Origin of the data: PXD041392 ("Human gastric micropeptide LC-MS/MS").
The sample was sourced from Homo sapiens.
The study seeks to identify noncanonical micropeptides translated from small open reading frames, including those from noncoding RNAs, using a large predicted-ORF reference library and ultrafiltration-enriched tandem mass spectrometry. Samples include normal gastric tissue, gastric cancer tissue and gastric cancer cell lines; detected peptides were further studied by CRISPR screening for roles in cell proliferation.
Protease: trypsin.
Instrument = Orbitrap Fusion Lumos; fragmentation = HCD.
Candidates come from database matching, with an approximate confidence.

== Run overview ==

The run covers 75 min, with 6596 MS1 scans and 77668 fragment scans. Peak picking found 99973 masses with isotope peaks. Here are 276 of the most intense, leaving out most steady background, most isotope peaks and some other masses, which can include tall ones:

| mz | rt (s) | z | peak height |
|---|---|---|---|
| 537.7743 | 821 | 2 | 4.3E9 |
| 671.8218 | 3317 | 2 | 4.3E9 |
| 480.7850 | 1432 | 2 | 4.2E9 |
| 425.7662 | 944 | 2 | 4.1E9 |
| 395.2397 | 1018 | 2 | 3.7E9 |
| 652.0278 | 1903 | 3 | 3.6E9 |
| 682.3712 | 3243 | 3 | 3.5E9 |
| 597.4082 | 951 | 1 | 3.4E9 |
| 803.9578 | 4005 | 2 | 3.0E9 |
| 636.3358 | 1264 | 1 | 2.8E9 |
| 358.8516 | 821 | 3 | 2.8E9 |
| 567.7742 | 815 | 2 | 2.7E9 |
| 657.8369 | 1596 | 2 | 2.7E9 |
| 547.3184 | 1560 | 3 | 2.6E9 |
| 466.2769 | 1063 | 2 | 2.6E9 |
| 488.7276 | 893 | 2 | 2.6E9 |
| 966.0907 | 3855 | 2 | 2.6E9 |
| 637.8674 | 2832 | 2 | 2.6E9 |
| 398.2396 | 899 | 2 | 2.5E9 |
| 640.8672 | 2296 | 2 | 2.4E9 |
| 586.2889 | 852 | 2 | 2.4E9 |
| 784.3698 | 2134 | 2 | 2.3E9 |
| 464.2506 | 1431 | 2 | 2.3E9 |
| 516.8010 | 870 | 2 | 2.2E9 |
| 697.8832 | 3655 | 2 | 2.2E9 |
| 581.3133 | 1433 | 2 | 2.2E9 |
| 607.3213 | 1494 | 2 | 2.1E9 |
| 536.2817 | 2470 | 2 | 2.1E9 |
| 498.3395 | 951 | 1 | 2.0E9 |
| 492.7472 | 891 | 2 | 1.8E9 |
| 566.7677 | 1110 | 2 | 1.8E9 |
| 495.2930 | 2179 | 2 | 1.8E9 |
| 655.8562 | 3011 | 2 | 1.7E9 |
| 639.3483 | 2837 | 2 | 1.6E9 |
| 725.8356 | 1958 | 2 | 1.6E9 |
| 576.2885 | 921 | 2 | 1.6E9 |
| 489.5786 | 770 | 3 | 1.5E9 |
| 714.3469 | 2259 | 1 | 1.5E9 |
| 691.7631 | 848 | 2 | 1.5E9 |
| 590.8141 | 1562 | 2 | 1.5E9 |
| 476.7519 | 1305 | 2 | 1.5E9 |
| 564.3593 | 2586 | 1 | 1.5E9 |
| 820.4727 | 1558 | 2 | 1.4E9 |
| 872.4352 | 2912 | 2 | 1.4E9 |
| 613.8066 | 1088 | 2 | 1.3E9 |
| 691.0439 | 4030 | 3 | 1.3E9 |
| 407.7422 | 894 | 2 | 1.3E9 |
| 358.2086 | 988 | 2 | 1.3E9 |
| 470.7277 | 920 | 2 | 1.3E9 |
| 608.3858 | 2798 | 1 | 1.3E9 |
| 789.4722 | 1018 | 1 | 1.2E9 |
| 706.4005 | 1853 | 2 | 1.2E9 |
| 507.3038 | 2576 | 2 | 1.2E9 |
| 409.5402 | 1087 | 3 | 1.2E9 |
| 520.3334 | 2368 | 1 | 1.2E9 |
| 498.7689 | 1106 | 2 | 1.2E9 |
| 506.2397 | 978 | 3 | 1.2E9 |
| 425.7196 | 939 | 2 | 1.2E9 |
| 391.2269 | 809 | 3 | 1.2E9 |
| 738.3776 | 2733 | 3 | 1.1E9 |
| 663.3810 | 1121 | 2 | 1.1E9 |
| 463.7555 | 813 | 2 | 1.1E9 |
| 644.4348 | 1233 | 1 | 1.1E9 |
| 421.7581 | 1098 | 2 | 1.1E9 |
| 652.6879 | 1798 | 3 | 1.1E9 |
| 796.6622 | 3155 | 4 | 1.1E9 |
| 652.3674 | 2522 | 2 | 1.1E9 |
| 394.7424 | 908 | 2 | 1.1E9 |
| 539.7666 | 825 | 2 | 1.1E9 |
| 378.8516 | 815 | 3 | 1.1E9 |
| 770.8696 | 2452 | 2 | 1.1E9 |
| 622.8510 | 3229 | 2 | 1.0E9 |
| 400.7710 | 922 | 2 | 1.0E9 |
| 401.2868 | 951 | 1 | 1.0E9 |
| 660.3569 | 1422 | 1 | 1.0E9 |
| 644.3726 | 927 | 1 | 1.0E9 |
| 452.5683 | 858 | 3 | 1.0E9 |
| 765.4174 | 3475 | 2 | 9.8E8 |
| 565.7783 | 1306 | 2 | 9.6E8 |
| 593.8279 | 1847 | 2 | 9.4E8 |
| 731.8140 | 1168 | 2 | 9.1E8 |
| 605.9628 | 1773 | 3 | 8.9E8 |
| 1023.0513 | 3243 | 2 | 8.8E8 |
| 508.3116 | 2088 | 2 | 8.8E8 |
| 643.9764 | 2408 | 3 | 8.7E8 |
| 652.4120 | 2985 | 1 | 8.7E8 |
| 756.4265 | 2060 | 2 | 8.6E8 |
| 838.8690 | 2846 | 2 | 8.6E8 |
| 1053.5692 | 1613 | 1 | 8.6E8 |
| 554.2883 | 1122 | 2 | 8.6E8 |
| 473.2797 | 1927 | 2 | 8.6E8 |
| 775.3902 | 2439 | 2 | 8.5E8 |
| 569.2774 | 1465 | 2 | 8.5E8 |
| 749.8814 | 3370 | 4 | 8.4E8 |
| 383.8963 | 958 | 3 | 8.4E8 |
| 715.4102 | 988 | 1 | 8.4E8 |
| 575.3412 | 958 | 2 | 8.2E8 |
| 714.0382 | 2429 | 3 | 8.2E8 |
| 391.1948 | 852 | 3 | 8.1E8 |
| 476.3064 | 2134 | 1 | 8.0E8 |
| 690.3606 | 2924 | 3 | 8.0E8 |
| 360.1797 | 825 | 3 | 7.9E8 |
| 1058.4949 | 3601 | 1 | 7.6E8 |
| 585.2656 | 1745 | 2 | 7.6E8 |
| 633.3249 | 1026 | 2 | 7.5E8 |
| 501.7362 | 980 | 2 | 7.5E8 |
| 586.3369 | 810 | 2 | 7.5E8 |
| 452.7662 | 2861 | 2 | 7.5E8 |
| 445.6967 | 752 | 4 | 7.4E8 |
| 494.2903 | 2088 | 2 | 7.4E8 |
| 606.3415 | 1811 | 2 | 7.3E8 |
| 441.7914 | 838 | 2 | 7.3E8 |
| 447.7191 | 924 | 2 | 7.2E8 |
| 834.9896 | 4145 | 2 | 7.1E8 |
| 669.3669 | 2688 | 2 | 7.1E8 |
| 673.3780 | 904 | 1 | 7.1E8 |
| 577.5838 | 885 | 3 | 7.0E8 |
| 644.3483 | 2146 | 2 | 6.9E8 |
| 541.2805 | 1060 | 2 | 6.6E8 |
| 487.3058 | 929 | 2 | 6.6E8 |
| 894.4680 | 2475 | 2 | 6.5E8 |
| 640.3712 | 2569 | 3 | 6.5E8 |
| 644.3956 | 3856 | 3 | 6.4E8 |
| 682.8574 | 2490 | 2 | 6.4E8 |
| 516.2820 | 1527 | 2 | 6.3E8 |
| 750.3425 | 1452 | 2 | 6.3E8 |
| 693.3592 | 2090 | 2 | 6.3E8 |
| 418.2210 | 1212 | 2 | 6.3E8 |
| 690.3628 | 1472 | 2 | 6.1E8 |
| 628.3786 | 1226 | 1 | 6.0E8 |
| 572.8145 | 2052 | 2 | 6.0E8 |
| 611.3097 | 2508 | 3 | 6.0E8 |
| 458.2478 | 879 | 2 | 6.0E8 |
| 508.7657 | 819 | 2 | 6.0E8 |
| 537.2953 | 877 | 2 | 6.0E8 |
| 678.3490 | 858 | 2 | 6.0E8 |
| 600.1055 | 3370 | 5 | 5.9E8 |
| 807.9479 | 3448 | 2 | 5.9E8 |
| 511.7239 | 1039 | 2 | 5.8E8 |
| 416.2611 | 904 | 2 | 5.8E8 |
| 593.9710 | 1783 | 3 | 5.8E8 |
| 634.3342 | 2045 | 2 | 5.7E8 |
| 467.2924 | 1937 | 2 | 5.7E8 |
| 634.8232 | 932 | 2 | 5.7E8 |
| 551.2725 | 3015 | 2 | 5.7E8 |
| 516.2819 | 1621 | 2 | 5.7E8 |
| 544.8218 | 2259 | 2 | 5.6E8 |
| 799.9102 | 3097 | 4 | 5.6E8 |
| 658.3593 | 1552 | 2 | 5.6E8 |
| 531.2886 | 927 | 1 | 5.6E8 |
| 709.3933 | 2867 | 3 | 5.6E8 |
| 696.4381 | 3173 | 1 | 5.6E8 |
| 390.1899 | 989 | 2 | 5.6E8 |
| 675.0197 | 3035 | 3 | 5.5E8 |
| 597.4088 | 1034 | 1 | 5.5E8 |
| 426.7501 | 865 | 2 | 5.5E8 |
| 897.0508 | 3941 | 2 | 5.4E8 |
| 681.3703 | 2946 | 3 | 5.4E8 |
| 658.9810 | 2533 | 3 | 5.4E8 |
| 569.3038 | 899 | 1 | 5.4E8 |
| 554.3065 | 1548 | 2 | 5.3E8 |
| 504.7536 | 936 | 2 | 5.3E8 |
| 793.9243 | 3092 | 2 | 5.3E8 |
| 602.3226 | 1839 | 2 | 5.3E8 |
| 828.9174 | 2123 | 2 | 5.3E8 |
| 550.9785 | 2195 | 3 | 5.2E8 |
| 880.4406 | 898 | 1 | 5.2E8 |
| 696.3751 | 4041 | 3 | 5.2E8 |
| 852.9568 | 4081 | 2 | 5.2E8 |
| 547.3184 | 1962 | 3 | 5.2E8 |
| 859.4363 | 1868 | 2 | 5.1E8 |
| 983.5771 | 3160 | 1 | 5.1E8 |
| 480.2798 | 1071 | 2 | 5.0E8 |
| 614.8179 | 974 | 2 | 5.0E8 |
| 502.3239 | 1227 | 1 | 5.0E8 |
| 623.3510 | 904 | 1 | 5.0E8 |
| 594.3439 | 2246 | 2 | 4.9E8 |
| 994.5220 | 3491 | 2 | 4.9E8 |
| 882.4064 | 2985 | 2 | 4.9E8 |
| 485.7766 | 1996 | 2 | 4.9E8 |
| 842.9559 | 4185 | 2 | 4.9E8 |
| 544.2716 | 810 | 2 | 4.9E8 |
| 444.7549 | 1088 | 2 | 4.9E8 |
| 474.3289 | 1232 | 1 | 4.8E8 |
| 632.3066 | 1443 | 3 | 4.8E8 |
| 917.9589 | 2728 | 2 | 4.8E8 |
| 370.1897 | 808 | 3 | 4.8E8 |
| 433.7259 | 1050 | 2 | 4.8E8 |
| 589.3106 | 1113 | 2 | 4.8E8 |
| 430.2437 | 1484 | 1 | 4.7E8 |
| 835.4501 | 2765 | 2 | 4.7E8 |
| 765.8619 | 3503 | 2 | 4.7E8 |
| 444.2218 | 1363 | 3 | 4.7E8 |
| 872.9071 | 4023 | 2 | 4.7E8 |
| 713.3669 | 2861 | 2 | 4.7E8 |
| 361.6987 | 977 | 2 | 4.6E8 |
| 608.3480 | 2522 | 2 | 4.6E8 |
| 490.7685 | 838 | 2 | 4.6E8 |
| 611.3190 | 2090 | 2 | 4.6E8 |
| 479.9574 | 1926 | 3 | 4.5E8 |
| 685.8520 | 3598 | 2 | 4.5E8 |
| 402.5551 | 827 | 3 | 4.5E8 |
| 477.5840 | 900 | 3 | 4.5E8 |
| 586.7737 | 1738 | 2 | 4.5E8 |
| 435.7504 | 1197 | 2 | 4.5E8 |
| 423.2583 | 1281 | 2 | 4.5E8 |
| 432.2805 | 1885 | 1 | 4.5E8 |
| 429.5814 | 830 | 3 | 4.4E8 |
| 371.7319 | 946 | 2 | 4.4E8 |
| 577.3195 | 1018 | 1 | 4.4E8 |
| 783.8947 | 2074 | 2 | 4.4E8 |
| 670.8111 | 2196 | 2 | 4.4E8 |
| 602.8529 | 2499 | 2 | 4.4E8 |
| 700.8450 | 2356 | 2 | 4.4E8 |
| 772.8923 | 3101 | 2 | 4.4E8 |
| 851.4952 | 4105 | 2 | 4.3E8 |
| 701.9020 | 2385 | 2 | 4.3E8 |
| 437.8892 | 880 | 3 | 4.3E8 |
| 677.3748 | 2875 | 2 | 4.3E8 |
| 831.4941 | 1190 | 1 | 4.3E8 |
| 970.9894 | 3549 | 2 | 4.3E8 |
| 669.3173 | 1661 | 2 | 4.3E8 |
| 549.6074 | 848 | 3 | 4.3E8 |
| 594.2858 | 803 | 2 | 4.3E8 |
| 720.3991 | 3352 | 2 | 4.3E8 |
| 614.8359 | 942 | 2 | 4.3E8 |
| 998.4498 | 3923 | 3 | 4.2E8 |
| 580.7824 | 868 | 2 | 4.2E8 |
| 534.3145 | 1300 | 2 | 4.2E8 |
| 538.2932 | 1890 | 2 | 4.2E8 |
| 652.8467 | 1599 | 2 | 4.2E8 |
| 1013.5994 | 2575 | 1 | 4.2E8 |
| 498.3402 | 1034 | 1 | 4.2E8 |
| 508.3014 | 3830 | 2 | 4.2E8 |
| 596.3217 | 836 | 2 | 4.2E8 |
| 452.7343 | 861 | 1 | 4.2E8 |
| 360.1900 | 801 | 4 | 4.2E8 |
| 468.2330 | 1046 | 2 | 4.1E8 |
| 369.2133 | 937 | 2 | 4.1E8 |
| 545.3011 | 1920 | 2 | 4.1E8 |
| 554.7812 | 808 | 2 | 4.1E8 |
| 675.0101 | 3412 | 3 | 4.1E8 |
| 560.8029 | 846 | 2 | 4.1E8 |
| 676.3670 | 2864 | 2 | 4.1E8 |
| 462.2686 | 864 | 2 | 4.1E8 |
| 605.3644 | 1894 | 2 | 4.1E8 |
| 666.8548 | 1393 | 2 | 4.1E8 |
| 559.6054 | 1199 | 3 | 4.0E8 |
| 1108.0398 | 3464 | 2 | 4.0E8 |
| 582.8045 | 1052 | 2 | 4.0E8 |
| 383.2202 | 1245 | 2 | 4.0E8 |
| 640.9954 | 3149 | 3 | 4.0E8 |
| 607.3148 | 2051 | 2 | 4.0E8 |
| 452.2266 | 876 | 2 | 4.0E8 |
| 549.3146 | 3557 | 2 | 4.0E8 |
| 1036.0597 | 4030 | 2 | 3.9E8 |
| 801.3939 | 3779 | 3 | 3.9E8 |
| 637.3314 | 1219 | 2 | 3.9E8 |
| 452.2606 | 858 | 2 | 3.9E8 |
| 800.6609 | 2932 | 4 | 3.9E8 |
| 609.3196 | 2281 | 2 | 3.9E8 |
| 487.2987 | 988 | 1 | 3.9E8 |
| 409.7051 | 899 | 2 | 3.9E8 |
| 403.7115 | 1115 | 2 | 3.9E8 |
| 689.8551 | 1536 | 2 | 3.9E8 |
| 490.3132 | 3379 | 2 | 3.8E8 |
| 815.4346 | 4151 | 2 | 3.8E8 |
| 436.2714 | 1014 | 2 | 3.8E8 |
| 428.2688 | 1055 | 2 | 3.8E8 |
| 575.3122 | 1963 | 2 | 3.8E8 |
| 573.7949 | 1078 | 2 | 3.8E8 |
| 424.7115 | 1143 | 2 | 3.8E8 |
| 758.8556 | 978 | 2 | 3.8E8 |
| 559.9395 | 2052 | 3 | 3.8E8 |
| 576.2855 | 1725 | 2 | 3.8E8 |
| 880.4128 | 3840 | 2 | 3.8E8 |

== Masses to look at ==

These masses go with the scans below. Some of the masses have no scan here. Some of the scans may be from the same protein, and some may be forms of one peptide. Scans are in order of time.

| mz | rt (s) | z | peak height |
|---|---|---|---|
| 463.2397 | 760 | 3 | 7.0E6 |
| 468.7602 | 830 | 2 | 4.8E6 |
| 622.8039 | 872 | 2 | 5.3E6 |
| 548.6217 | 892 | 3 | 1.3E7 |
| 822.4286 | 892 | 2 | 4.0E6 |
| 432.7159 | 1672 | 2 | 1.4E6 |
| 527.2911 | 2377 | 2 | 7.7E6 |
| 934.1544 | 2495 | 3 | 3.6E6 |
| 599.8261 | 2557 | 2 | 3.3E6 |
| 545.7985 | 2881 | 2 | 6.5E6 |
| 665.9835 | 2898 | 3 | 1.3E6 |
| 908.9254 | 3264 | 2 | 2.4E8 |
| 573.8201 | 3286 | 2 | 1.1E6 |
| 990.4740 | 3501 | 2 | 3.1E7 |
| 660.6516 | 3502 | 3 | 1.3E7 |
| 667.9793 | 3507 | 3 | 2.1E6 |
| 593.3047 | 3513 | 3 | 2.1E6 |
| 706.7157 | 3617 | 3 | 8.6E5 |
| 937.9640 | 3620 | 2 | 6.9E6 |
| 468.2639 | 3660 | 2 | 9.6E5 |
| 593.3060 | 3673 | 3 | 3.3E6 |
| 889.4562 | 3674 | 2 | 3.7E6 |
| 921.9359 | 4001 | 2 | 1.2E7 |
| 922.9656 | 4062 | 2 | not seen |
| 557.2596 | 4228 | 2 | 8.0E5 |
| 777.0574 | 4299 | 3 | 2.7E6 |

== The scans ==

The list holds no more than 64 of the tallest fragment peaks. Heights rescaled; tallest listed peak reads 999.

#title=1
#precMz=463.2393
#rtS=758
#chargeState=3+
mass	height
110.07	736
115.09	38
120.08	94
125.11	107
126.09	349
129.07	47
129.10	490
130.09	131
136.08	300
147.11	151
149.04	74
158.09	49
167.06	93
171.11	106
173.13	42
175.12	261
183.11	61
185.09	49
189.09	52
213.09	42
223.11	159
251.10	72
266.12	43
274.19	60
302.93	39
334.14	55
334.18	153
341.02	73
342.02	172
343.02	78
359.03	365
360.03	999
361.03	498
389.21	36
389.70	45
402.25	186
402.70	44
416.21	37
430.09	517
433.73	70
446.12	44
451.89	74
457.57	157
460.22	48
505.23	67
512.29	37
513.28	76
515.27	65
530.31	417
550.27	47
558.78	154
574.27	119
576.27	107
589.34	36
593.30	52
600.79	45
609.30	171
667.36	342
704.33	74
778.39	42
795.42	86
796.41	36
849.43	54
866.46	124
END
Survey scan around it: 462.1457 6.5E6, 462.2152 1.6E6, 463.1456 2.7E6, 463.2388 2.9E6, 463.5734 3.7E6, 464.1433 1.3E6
Interpreted peaks:
ion	m/z
immonium H	110.07
immonium Y	136.08
y1-NH3	158.09
b1	171.11
y1	175.12
int TS	189.09
int SY-CO	223.11
int SY	251.10
int QH	266.12
y2	274.19
y5++	334.18
y6-NH3++	389.70
y3	402.25
y7++	433.73
precursor-NH3+++	457.57
b4-NH3	505.23
y4-H2O	512.29
y4-NH3	513.28
y8++	515.27
y4	530.31
y9-NH3++	550.27
y9++	558.78
b5-NH3	576.27
b5	593.30
y10-NH3++	600.79
y10++	609.30
y5	667.36
b6-NH3	704.33
y6-NH3	778.39
y6	795.42
y7-NH3	849.43
y7	866.46
Candidates:
* (ac)-KTSYAQHQQVR, probability 90%

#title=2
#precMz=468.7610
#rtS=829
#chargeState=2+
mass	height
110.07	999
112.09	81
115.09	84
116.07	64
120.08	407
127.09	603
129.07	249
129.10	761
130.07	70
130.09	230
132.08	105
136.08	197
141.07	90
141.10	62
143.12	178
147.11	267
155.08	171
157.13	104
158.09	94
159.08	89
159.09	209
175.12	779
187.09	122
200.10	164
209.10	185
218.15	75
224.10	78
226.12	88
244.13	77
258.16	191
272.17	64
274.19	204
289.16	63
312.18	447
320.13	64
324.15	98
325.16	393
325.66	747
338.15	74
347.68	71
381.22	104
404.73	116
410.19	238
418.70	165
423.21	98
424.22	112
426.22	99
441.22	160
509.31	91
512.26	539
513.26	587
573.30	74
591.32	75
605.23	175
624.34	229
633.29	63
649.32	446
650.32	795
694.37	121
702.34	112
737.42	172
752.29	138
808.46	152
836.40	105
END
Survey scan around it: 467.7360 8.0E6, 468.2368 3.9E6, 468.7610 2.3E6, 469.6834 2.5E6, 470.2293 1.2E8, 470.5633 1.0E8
Interpreted peaks:
ion	m/z
b2	129.07
y1-H2O	129.10
y1-NH3	130.09
immonium Y	136.08
y1	147.11
b3	200.10
y2	218.15
y3	381.22
y7++	404.73
y4	509.31
y5	624.34
b7-NH3	702.34
y6	737.42
y7	808.46
Candidates:
* GAALDKYAK, probability 99%

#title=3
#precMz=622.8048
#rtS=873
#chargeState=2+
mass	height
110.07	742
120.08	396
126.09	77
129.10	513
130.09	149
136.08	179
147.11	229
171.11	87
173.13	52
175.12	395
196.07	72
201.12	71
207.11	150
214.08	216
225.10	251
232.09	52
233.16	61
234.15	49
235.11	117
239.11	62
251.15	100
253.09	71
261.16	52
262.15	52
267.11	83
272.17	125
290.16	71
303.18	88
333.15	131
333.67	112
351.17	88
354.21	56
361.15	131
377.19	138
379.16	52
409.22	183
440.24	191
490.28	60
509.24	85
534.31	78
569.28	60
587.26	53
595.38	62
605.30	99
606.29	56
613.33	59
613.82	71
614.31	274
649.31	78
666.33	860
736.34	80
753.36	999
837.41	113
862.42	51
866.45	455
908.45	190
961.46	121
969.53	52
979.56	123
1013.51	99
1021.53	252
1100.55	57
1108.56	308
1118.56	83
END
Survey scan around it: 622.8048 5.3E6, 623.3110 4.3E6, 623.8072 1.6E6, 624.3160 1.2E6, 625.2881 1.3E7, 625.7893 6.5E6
Interpreted peaks:
ion	m/z
immonium H	110.07
immonium F	120.08
int LS-CO	173.13
y1	175.12
int LS	201.12
int SF-CO	207.11
b3-H2O	214.08
b3	232.09
int SF	235.11
int EH-CO	239.11
int EH	267.11
y2	303.18
y5++	333.67
a4	351.17
b4-H2O	361.15
y6++	377.19
b4	379.16
y3	440.24
y4	569.28
y5-NH3	649.31
y5	666.33
y6-NH3	736.34
y6	753.36
y7	866.45
y8	1013.51
y9	1100.55
Candidates:
* GSSFLSPEHQR, probability 99%

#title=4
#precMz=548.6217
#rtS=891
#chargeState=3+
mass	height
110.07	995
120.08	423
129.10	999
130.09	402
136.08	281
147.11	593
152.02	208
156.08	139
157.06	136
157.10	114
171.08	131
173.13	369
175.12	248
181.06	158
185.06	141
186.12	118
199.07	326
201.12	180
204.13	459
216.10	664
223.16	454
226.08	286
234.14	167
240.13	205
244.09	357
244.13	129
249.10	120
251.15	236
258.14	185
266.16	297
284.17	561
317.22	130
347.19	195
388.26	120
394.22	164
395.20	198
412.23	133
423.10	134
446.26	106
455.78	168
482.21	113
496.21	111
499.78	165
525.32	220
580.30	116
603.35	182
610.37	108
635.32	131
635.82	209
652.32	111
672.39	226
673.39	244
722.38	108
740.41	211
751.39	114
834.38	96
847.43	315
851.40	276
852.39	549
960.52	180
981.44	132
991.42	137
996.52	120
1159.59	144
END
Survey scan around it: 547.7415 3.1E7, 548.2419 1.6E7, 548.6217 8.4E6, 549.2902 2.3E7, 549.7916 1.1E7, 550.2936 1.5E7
Interpreted peaks:
ion	m/z
immonium H	110.07
y1-H2O	129.10
y1-NH3	130.09
immonium Y	136.08
y1	147.11
a2	173.13
y2-H2O	186.12
b2	201.12
y2	204.13
b3-H2O	240.13
int SGV	244.13
b3	258.14
y3	317.22
y4	388.26
y10++	580.30
y6	603.35
y11-H2O++	635.32
y11-NH3++	635.82
y13++	722.38
y7	740.41
y9	996.52
y10	1159.59
Candidates:
* LSGVQYQQHSQALGK, probability 99%

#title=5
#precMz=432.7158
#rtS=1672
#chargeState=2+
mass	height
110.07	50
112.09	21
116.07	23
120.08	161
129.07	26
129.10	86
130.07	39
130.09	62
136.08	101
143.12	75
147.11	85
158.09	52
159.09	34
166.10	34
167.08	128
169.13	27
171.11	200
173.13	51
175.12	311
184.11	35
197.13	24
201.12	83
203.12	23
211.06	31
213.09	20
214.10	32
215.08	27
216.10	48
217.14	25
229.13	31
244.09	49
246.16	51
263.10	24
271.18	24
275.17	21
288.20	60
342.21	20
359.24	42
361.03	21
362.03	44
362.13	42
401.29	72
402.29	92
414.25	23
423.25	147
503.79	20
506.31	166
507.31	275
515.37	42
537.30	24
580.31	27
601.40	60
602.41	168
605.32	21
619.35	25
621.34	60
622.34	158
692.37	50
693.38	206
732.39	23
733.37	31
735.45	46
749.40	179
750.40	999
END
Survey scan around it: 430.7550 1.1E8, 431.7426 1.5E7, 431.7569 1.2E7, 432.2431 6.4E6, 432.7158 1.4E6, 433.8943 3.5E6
Interpreted peaks:
ion	m/z
immonium R-NH3	112.09
immonium F	120.08
y1-NH3	158.09
y1	175.12
a2	216.10
b2	244.09
y2-NH3	271.18
y2	288.20
y3-NH3	342.21
y3	359.24
y4	506.31
y5	621.34
Candidates:
* QDDFAIR, probability 99%

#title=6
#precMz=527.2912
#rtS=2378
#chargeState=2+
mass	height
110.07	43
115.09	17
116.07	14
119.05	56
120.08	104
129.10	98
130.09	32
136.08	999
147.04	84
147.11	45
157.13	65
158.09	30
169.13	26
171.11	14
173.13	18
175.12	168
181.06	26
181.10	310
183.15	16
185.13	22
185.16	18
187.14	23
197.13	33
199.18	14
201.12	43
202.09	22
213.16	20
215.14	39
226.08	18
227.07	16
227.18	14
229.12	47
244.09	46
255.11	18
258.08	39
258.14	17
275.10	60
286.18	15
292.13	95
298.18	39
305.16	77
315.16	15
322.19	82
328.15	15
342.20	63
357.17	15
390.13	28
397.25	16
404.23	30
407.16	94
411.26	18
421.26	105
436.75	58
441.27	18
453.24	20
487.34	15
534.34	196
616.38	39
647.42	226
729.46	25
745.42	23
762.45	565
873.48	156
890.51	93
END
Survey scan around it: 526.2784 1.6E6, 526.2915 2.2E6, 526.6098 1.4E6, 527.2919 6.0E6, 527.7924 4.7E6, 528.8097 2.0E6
Interpreted peaks:
ion	m/z
immonium F	120.08
immonium Y	136.08
y1-NH3	158.09
y1	175.12
int LV-CO	185.16
int IL-CO	199.18
int DI-CO	201.12
int LV	213.16
int IL	227.18
int DI	229.12
int QD	244.09
b2-NH3	275.10
b2	292.13
y2-NH3	305.16
y2	322.19
int DIL	342.20
int QDI	357.17
b3-NH3	390.13
y3-NH3	404.23
b3	407.16
y3	421.26
y7-H2O++	436.75
int DILV	441.27
y4	534.34
y5	647.42
y6-NH3	745.42
y6	762.45
y7-NH3	873.48
y7	890.51
Candidates:
* YQDILVFR, probability 99%

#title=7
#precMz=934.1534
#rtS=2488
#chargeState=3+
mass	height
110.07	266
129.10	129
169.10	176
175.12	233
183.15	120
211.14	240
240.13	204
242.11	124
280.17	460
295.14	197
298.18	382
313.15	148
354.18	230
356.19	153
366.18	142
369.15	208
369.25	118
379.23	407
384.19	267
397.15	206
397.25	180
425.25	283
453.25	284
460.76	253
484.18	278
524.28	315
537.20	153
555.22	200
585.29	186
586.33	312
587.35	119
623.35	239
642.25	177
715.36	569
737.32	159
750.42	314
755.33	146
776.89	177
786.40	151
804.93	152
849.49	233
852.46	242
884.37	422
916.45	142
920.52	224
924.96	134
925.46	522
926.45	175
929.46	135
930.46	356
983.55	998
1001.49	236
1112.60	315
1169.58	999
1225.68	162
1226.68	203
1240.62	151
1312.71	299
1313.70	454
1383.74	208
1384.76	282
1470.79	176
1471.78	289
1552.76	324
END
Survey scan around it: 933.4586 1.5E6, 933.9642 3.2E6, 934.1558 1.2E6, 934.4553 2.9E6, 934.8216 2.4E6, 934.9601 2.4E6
Interpreted peaks:
ion	m/z
y1-H2O	129.10
a2	183.15
b2	211.14
int AAP	240.13
int PGS	242.11
b3-H2O	280.17
b3	298.18
int APGS	313.15
int PAGGA	354.18
b4-H2O	379.23
int PGSAA	384.19
b4	397.25
int PAGGAV	453.25
y13++	585.29
y7	715.36
b9	750.42
y18++	776.89
y8	786.40
b10	849.49
b11	920.52
y10	930.46
y11	1001.49
y13	1169.58
y14	1240.62
b17-H2O	1384.76
b18-H2O	1471.78
y18	1552.76
Candidates:
* (+26)-LASVPAGGAVAVSAAPGSAAPAAGSAPAAAEEK, probability 40%
* something else, probability 60%

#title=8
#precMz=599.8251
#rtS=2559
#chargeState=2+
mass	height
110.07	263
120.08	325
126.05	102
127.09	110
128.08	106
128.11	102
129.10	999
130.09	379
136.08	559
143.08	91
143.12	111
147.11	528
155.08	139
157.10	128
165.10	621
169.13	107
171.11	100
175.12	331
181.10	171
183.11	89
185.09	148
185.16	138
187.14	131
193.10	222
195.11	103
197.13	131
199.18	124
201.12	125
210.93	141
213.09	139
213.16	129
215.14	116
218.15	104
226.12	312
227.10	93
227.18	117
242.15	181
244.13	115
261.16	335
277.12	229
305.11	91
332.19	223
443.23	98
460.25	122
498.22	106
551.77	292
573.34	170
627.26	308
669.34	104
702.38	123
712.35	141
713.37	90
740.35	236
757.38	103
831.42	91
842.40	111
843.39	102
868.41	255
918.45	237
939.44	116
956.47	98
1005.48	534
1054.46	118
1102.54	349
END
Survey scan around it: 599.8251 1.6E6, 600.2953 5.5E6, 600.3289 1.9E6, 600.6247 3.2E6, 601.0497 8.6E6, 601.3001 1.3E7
Interpreted peaks:
ion	m/z
immonium H	110.07
y1-H2O	129.10
y1-NH3	130.09
immonium Y	136.08
y1	147.11
y2-NH3	201.12
y2	218.15
a2	277.12
b2	305.11
b7	868.41
Candidates:
* (+26)-DYIHVVDLAK, probability 30%
* something else, probability 70%

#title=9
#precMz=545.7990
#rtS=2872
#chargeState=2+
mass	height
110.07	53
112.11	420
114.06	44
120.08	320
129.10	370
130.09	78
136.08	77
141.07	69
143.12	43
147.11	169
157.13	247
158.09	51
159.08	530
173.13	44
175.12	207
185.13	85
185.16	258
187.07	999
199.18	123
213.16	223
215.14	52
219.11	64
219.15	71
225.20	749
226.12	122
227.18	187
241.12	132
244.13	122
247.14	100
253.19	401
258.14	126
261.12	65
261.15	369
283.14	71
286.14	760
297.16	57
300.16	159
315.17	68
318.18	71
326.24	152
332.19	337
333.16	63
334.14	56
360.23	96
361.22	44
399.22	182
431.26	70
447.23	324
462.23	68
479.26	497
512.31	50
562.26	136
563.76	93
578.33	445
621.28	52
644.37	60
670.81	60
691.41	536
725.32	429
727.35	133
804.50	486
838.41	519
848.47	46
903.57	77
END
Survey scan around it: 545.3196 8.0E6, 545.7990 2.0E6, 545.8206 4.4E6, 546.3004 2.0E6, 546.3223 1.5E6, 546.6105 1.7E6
Interpreted peaks:
ion	m/z
a1	112.11
immonium Y	136.08
y1-NH3	158.09
y1	175.12
a2	225.20
b2	253.19
y4	447.23
y5	562.26
y6	725.32
y7	838.41
Candidates:
* (+26)-LLIYDASNR, probability 80%
* something else, probability 20%

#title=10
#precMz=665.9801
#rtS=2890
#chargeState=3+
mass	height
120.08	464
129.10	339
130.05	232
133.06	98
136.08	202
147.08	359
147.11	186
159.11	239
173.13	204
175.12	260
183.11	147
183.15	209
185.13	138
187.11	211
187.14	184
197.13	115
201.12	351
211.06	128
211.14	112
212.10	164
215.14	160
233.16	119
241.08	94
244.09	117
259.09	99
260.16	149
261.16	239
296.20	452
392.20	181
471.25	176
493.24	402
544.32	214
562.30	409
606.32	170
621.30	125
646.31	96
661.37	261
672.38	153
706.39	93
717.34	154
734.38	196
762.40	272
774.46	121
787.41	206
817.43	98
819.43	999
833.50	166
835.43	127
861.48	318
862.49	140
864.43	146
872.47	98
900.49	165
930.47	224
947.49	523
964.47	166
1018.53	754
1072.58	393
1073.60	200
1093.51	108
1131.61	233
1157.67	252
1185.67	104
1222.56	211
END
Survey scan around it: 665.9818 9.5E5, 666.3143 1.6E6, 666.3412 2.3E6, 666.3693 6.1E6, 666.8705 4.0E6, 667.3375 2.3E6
Interpreted peaks:
ion	m/z
immonium F	120.08
a2	159.11
y1	175.12
b2	187.11
y5	544.32
y6	672.38
y7	787.41
y8	900.49
Candidates:
* SVEFEEM(ox)DILDQGALQR, probability 90%
Looks chimeric with: FRSETITEEELVGLMNK [z=3] - y1 147.11, y2 261.16, y3 392.20, y5 562.30, b5 621.30, y6 661.37, b6 734.38, y7 774.46, b7 835.43, b8 964.47, b9 1093.51, b10 1222.56

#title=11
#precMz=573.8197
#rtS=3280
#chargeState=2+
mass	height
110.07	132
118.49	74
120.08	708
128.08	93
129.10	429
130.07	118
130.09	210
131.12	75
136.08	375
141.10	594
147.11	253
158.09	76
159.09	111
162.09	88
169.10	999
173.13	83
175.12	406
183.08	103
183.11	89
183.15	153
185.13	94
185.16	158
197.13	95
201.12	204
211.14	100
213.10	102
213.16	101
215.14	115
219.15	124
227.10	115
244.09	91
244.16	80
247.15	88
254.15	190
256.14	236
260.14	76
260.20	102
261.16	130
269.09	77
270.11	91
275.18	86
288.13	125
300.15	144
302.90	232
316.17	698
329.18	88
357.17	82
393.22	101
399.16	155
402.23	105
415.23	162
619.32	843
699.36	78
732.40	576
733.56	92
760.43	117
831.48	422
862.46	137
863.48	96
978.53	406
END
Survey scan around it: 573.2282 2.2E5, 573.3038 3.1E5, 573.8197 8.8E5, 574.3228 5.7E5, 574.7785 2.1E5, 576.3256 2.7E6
Interpreted peaks:
ion	m/z
immonium F	120.08
a2	141.10
y1-NH3	158.09
b2	169.10
y1	175.12
int LP-CO	183.15
int VL-CO	185.16
int LP	211.14
int VL	213.16
int FV-CO	219.15
int PE	227.10
int FV	247.15
b3	316.17
y3	393.22
b4	415.23
y5	619.32
y6	732.40
y7	831.48
y8	978.53
Candidates:
* (+26)-AAFVLPEFAR, probability 85%
* something else, probability 15%

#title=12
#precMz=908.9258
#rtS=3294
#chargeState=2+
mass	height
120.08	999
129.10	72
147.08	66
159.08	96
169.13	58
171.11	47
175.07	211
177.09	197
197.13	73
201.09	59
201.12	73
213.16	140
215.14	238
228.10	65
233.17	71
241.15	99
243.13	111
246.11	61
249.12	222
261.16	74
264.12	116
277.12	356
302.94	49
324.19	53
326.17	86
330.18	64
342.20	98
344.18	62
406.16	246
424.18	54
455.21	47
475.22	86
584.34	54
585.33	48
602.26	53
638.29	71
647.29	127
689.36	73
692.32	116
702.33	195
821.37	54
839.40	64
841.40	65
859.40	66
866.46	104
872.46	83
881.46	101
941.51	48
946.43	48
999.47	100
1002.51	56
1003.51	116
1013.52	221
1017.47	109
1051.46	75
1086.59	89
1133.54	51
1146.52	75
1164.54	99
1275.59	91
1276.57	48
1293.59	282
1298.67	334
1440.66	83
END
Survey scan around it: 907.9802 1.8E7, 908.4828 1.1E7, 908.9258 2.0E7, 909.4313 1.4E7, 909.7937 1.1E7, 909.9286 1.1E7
Interpreted peaks:
ion	m/z
immonium F	120.08
int SS-CO	147.08
y2-H2O	159.08
int SS	175.07
y2	177.09
int LS	201.12
a2	215.14
int FL-CO	233.17
b2	243.13
y3-H2O	246.11
int FE-CO	249.12
int FL	261.16
y3	264.12
int FE	277.12
b3-H2O	326.17
b3	344.18
int FEF	424.18
b4-H2O	455.21
b5	602.26
b11-H2O++	638.29
b11++	647.29
b7-H2O	841.40
b7	859.40
b8	946.43
b9-H2O	999.47
b9	1017.47
b10-H2O	1146.52
b10	1164.54
b11-H2O	1275.59
b11-NH3	1276.57
b11	1293.59
b12	1440.66
Candidates:
* ELTEEKESAFEFLSSA, probability 99%

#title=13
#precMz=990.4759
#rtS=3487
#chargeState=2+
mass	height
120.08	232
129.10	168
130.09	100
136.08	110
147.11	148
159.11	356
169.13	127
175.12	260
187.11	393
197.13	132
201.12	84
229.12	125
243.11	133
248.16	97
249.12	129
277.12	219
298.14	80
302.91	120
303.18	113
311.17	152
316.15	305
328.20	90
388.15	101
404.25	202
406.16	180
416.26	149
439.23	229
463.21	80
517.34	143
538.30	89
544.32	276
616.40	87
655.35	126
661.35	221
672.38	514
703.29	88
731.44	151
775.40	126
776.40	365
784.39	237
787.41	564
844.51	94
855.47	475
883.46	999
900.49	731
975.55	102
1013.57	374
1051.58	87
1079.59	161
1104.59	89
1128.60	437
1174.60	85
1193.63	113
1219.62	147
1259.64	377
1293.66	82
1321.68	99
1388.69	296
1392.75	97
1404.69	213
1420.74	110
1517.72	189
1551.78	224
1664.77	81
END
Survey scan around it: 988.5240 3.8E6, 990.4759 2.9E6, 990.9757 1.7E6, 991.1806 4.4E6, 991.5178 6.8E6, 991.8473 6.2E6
Relative to scan 10, this peptide measures about 15.98 Da lighter. Shared peaks include scan 10's b2, y1, y5, y6, y7 and y8.
Interpreted peaks:
ion	m/z
immonium F	120.08
a2	159.11
y1	175.12
b2	187.11
int VE-CO	201.12
int VE	229.12
int EF-CO	249.12
int EF	277.12
b3-H2O	298.14
y2	303.18
b3	316.15
int EFE-H2O	388.15
int EFE	406.16
y3	416.26
b4	463.21
y5	544.32
y6-NH3	655.35
y6	672.38
b6-H2O	703.29
y7	787.41
y8-NH3	883.46
y8	900.49
y9	1013.57
y10	1128.60
y11	1259.64
y12	1388.69
y13	1517.72
Candidates:
* SVEFEEMDILDQGALQR, probability 99%

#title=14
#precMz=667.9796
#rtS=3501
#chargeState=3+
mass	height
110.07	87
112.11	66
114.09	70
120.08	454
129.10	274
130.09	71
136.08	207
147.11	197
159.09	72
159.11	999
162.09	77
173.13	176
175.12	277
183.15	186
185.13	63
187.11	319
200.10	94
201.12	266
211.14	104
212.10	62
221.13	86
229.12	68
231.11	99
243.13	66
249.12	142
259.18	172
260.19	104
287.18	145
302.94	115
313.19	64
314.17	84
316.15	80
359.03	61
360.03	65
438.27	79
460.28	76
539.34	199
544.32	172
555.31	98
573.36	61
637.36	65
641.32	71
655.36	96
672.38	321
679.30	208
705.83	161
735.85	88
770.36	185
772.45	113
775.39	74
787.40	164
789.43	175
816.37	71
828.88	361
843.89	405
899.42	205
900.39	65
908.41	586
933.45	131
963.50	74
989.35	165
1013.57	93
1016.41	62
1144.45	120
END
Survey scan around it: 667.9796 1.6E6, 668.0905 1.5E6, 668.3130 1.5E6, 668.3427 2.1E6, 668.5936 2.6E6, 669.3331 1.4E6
Relative to scan 13, this peptide measures about 21.98 Da heavier. The peaks in common include that scan's b2, b3, y1, y5, y6, y7 and y9.
Interpreted peaks:
ion	m/z
immonium F	120.08
a2	159.11
y1	175.12
int AL	185.13
b2	187.11
int VE-CO	201.12
int VE	229.12
int ALQ	313.19
b3	316.15
y5	544.32
y11++	641.32
y6-NH3	655.36
y6	672.38
y12++	705.83
y13++	770.36
y7	787.40
y14++	843.89
y15-H2O++	899.42
y15++	908.41
b8	989.35
y9	1013.57
Candidates:
* SVEFEEMDILDQGALQR with a sodium ion in place of a proton (+21.982 Da); the site is not settled, probability 90%

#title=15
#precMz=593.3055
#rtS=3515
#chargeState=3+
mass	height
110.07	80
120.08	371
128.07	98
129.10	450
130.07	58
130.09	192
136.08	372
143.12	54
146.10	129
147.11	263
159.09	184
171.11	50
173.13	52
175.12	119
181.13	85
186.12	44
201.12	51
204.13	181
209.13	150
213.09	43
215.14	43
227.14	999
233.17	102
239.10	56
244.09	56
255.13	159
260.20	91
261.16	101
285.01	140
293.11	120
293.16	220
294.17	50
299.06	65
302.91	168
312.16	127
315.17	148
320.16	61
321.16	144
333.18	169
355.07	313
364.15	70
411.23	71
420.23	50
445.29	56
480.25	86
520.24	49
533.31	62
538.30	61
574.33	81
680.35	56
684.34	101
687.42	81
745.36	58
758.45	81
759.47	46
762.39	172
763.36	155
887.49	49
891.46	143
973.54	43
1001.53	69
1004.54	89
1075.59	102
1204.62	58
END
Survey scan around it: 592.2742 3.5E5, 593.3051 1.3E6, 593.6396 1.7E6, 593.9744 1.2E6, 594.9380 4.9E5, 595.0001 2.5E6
Interpreted peaks:
ion	m/z
a1	128.07
y1-H2O	129.10
y1-NH3	130.09
immonium Y	136.08
y1	147.11
immonium W	159.09
a2	227.14
b2	255.13
y2	260.20
int YE	293.11
b3	312.16
int GVY	320.16
int YEA	364.15
b4	411.23
y4	533.31
y9++	538.30
y11++	684.34
y6-H2O	745.36
y13++	762.39
y6	763.36
y7	891.46
y8	1004.54
y9	1075.59
y10	1204.62
Candidates:
* (+26)-EVGVYEALKDDSWLK, probability 90%

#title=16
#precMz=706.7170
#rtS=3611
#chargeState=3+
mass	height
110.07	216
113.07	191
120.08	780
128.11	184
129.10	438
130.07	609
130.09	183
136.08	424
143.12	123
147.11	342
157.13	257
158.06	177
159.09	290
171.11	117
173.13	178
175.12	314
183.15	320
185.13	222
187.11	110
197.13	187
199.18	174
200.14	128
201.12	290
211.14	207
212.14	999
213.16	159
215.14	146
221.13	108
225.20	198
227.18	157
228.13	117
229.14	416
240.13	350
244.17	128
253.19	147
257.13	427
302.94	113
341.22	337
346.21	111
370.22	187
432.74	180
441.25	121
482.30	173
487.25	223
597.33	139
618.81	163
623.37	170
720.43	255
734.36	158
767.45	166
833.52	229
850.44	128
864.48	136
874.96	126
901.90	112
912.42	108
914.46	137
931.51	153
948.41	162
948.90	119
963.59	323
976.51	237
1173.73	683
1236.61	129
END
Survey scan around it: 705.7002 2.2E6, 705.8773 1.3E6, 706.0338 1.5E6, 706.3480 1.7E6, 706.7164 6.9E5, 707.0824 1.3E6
Interpreted peaks:
ion	m/z
immonium H	110.07
y1-H2O	129.10
a1	130.07
y1-NH3	130.09
y1	147.11
b1	158.06
a2	229.14
b2	257.13
y3	346.21
b3	370.22
b4	441.25
y17++	874.96
y18++	931.51
Candidates:
* (+26)-MVLAAAGGVEHQQLLDLAQK, probability 40%
* something else, probability 60%

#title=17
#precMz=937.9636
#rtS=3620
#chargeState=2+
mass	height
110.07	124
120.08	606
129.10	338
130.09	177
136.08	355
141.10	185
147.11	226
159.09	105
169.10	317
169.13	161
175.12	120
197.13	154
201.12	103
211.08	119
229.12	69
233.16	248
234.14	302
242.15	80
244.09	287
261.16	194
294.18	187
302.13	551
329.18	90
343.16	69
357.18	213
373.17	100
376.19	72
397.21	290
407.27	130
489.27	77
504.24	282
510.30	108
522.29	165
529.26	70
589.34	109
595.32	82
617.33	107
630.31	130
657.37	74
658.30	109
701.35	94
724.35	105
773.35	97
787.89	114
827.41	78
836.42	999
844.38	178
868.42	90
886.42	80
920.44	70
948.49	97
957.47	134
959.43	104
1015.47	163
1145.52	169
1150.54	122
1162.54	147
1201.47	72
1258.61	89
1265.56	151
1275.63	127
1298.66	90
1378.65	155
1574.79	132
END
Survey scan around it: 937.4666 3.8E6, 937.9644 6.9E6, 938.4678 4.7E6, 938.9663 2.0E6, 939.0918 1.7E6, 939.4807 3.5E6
Interpreted peaks:
ion	m/z
immonium F	120.08
immonium W	159.09
a2	233.16
b2	261.16
y3	302.13
int EAK	329.18
int LQD	357.18
y4	373.17
b4	504.24
b5	617.33
y6	630.31
y7	701.35
b14-NH3++	827.41
y9	959.43
y10	1145.52
y11	1258.61
Candidates:
* FLQDILWEEAKEAPAD, probability 99%

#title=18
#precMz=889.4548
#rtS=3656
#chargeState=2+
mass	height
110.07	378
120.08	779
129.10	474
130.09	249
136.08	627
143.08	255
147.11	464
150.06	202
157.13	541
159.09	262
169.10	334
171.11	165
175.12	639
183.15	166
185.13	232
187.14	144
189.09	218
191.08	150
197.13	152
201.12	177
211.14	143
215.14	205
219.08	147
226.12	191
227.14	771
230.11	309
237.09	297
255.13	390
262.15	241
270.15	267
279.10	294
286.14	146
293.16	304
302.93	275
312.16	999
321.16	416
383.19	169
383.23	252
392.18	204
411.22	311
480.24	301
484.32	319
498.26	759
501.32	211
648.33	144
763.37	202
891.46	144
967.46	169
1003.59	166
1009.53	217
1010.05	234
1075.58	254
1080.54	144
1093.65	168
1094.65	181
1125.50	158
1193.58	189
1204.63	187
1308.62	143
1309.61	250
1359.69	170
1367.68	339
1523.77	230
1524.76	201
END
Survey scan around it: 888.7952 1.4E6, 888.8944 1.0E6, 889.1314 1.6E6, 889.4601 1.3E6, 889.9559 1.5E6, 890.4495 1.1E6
Same neutral mass as scan 15, at another charge, but 2 min later. Recurring here: that scan's b2, b3, b4, y1, y6, y7, y9 and y10.
Interpreted peaks:
ion	m/z
y1-H2O	129.10
y1-NH3	130.09
immonium Y	136.08
y1	147.11
immonium W	159.09
a2	227.14
b2	255.13
b3	312.16
int VYE	392.18
b4	411.22
y5	648.33
y6	763.37
y7	891.46
y9	1075.58
y10	1204.63
y11	1367.68
y13	1523.77
Candidates:
* (+26)-EVGVYEALKDDSWLK, probability 90%

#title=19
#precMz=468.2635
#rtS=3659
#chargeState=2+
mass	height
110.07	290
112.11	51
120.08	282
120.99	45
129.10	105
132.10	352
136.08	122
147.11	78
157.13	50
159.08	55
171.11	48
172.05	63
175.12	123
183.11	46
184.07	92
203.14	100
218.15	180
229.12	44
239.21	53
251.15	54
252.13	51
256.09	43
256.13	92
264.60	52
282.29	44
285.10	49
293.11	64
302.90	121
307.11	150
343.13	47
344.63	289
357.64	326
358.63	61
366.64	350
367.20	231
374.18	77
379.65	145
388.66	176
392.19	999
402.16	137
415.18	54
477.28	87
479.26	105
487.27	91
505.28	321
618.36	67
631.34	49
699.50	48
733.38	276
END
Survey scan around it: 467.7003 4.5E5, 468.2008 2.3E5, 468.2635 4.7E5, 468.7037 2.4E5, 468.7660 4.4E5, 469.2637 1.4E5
Interpreted peaks:
ion	m/z
immonium H	110.07
a1	112.11
y1	132.10
y2	203.14
int LD	229.12
int HI	251.15
b6++	367.20
b3-H2O	374.18
b3	392.19
a4	477.28
int DHIL	479.26
b4-H2O	487.27
b4	505.28
b5	618.36
b6	733.38
Candidates:
* (+26)-IDHILDAL, probability 75%
* something else, probability 25%

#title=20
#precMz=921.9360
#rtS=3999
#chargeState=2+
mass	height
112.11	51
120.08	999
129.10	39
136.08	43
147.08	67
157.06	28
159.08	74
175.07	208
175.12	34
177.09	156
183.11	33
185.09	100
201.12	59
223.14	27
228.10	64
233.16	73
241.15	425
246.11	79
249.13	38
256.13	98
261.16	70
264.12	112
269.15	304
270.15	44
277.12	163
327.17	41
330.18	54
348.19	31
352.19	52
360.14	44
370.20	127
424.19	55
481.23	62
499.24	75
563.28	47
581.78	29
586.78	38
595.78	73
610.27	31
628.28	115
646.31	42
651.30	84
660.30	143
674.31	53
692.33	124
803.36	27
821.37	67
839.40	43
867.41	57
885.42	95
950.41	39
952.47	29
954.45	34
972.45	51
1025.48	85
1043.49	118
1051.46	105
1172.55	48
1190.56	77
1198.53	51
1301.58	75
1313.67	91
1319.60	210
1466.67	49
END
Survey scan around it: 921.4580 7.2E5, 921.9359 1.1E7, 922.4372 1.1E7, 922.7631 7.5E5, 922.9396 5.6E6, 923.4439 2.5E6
Relative to scan 12, this peptide measures about 26.02 Da heavier. The peaks in common include scan 12's y2 and y3. Shifted by that mass: that scan's b2 to 269.15, b3 to 370.20, b5 to 628.28, b7 to 885.42, b8 to 972.45.
Interpreted peaks:
ion	m/z
immonium F	120.08
int SS-CO	147.08
int SS-H2O	157.06
y2-H2O	159.08
int SS	175.07
y2	177.09
int LS-H2O	183.11
int LS	201.12
int FL-CO	233.16
a2	241.15
y3-H2O	246.11
int FE-CO	249.13
int FL	261.16
y3	264.12
b2	269.15
int FE	277.12
int FLS-H2O	330.18
int FLS	348.19
b3-H2O	352.19
int TEE	360.14
b3	370.20
int FEF	424.19
b4-H2O	481.23
b4	499.24
b10-H2O++	586.78
b10++	595.78
b5-H2O	610.27
b5	628.28
b11-H2O++	651.30
b11++	660.30
b7-H2O	867.41
b7	885.42
b8	972.45
b9-H2O	1025.48
b9	1043.49
b10-H2O	1172.55
b10	1190.56
b11-H2O	1301.58
b11	1319.60
b12	1466.67
Candidates:
* (+26)-ELTEEKESAFEFLSSA, probability 85%
* something else, probability 15%

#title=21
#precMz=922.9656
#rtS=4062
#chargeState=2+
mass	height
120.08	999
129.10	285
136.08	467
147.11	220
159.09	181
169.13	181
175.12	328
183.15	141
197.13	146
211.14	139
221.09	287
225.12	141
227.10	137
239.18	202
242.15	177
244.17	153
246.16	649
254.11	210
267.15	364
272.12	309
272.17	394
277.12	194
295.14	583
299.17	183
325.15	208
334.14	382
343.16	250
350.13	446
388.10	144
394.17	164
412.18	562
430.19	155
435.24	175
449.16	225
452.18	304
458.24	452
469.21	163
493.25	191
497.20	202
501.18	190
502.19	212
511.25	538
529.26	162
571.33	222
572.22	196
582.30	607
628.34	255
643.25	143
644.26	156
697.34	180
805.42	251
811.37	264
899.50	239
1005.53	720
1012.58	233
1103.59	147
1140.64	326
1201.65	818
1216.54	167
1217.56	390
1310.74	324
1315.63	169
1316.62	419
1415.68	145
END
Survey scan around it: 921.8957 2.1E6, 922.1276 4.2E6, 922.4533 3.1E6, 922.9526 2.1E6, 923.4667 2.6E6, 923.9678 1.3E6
Interpreted peaks:
ion	m/z
immonium F	120.08
y1-H2O	129.10
immonium Y	136.08
y1	147.11
b2	221.09
int GEF	334.14
b3	350.13
a4	469.21
b4	497.20
y9	1005.53
y11	1201.65
Candidates:
* YGEFFPVPESILTSMK, probability 90%

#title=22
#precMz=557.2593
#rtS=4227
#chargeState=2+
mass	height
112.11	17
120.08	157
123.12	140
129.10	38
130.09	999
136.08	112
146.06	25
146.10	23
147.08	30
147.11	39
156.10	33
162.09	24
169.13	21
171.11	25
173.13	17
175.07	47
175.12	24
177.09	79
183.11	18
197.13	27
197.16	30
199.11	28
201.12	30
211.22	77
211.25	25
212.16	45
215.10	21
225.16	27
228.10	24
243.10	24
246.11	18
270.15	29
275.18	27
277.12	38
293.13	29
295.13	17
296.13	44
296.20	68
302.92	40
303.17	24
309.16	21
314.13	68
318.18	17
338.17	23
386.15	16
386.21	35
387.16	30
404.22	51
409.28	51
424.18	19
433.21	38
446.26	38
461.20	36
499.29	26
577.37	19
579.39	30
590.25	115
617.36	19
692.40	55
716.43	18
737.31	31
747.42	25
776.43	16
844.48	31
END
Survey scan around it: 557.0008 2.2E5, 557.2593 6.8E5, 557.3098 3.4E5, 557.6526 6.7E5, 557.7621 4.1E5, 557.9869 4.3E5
Relative to scan 20, the neutral mass is about 729.35 Da lighter. The peaks in common include that scan's y2. Shifted by that mass: scan 20's b8 to 243.10 (b2 here), b9 to 314.13 (b3 here), b10 to 461.20 (b4 here), b11 to 590.25 (b5 here), b12 to 737.31 (b6 here).
Interpreted peaks:
ion	m/z
immonium F	120.08
y2	177.09
a2	215.10
b2	243.10
y3-H2O	246.11
b3-H2O	296.13
b3	314.13
a4	433.21
b4	461.20
b5	590.25
b6	737.31
Candidates:
* (+26)-ESAFEFLSSA, probability 90%

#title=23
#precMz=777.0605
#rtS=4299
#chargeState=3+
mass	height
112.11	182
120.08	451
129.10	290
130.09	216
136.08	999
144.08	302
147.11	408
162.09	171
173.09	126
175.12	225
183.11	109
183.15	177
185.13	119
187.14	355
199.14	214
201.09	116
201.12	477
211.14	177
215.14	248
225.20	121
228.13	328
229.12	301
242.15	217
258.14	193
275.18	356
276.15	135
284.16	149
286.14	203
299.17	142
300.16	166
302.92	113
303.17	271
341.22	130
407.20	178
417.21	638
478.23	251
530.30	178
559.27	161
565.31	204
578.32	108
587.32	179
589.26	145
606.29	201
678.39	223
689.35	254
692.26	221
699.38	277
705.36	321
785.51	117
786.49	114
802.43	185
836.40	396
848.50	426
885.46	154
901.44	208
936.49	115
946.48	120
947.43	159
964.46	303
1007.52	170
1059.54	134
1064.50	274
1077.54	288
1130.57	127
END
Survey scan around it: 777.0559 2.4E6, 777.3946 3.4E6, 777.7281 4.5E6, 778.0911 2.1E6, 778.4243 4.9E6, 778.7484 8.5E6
Interpreted peaks:
ion	m/z
a1	112.11
y1-H2O	129.10
y1-NH3	130.09
immonium Y	136.08
y1	147.11
int NL	228.13
int LQ	242.15
y2-H2O	258.14
a2	275.18
y2	276.15
int VQA	299.17
b2	303.17
int VLQ	341.22
y3	407.20
b3	417.21
y4	478.23
b4	530.30
b5	587.32
y5-NH3	589.26
y5	606.29
y6	705.36
y7	836.40
y8-NH3	947.43
y8	964.46
y9-H2O	1059.54
y9	1077.54
Candidates:
* (+26)-IYNLGTGTGYSVLQMVQAMEK, probability 90%

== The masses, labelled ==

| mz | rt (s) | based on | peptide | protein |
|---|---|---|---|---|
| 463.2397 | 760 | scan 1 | (ac)-KTSYAQHQQVR | RPS3A |
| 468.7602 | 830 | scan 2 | GAALDKYAK | MDH1 |
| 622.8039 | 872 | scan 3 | GSSFLSPEHQR | GHRL |
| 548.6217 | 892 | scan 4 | LSGVQYQQHSQALGK | GHRL |
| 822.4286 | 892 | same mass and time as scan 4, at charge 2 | LSGVQYQQHSQALGK | GHRL |
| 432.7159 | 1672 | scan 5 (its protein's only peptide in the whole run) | QDDFAIR | C8orf90 (rests on one peptide) |
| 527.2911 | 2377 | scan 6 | YQDILVFR | SRM |
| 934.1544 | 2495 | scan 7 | (+26)-LASVPAGGAVAVSAAPGSAAPAAGSAPAAAEEK (only a guess) | RPLP2, if the peptide is right |
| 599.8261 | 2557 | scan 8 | (+26)-DYIHVVDLAK (only a guess) | GALE, if the peptide is right |
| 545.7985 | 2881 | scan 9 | (+26)-LLIYDASNR (uncertain) | IGKV3D-11 (or a close relative), if the peptide is right |
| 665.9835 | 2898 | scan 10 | SVEFEEM(ox)DILDQGALQR | GALE |
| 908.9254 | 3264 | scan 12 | ELTEEKESAFEFLSSA | MDH1 |
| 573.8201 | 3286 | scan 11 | (+26)-AAFVLPEFAR | SRM |
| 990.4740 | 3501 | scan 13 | SVEFEEMDILDQGALQR | GALE |
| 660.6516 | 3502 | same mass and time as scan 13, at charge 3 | SVEFEEMDILDQGALQR | GALE |
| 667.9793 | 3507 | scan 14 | SVEFEEMDILDQGALQR plus a sodium ion in place of a proton (+21.982 Da), site not determined | GALE |
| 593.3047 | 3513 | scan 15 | (+26)-EVGVYEALKDDSWLK | MDH1 |
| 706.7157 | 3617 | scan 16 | (+26)-MVLAAAGGVEHQQLLDLAQK (only a guess) | UQCRC1, if the peptide is right |
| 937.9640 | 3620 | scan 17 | FLQDILWEEAKEAPAD | GHRL |
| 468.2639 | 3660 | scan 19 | (+26)-IDHILDAL (uncertain) | RPN1, if the peptide is right |
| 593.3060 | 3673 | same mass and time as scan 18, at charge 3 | (+26)-EVGVYEALKDDSWLK | MDH1 |
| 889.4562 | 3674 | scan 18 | (+26)-EVGVYEALKDDSWLK | MDH1 |
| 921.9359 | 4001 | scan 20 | (+26)-ELTEEKESAFEFLSSA | MDH1 |
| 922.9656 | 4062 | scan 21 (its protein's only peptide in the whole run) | YGEFFPVPESILTSMK | WARS2 (rests on one peptide) |
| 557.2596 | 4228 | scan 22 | (+26)-ESAFEFLSSA | MDH1 |
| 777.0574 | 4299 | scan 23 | (+26)-IYNLGTGTGYSVLQMVQAMEK | GALE |

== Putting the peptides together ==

- Scans 2, 12, 15, 18, 20 and 22: 4 peptides of Malate dehydrogenase, cytoplasmic (MDH1, P40925). These scans cover residues 113-121, 206-220 and 319-334 of its 334 residues.
- Scans 3, 4 and 17: 3 peptides of Appetite-regulating hormone (GHRL, Q9UBU3). These scans cover residues 24-34 and 86-116 of its 117 residues.
- Scans 6 and 11: 2 peptides of Spermidine synthase (SRM, P19623). These scans cover residues 48-55 and 286-295 of its 302 residues.
- Scans 10, 13, 14 and 23: 2 peptides of UDP-glucose 4-epimerase (GALE, Q14376). These scans cover residues 59-75 and 266-286 of its 348 residues. Scan 8 may belong here too.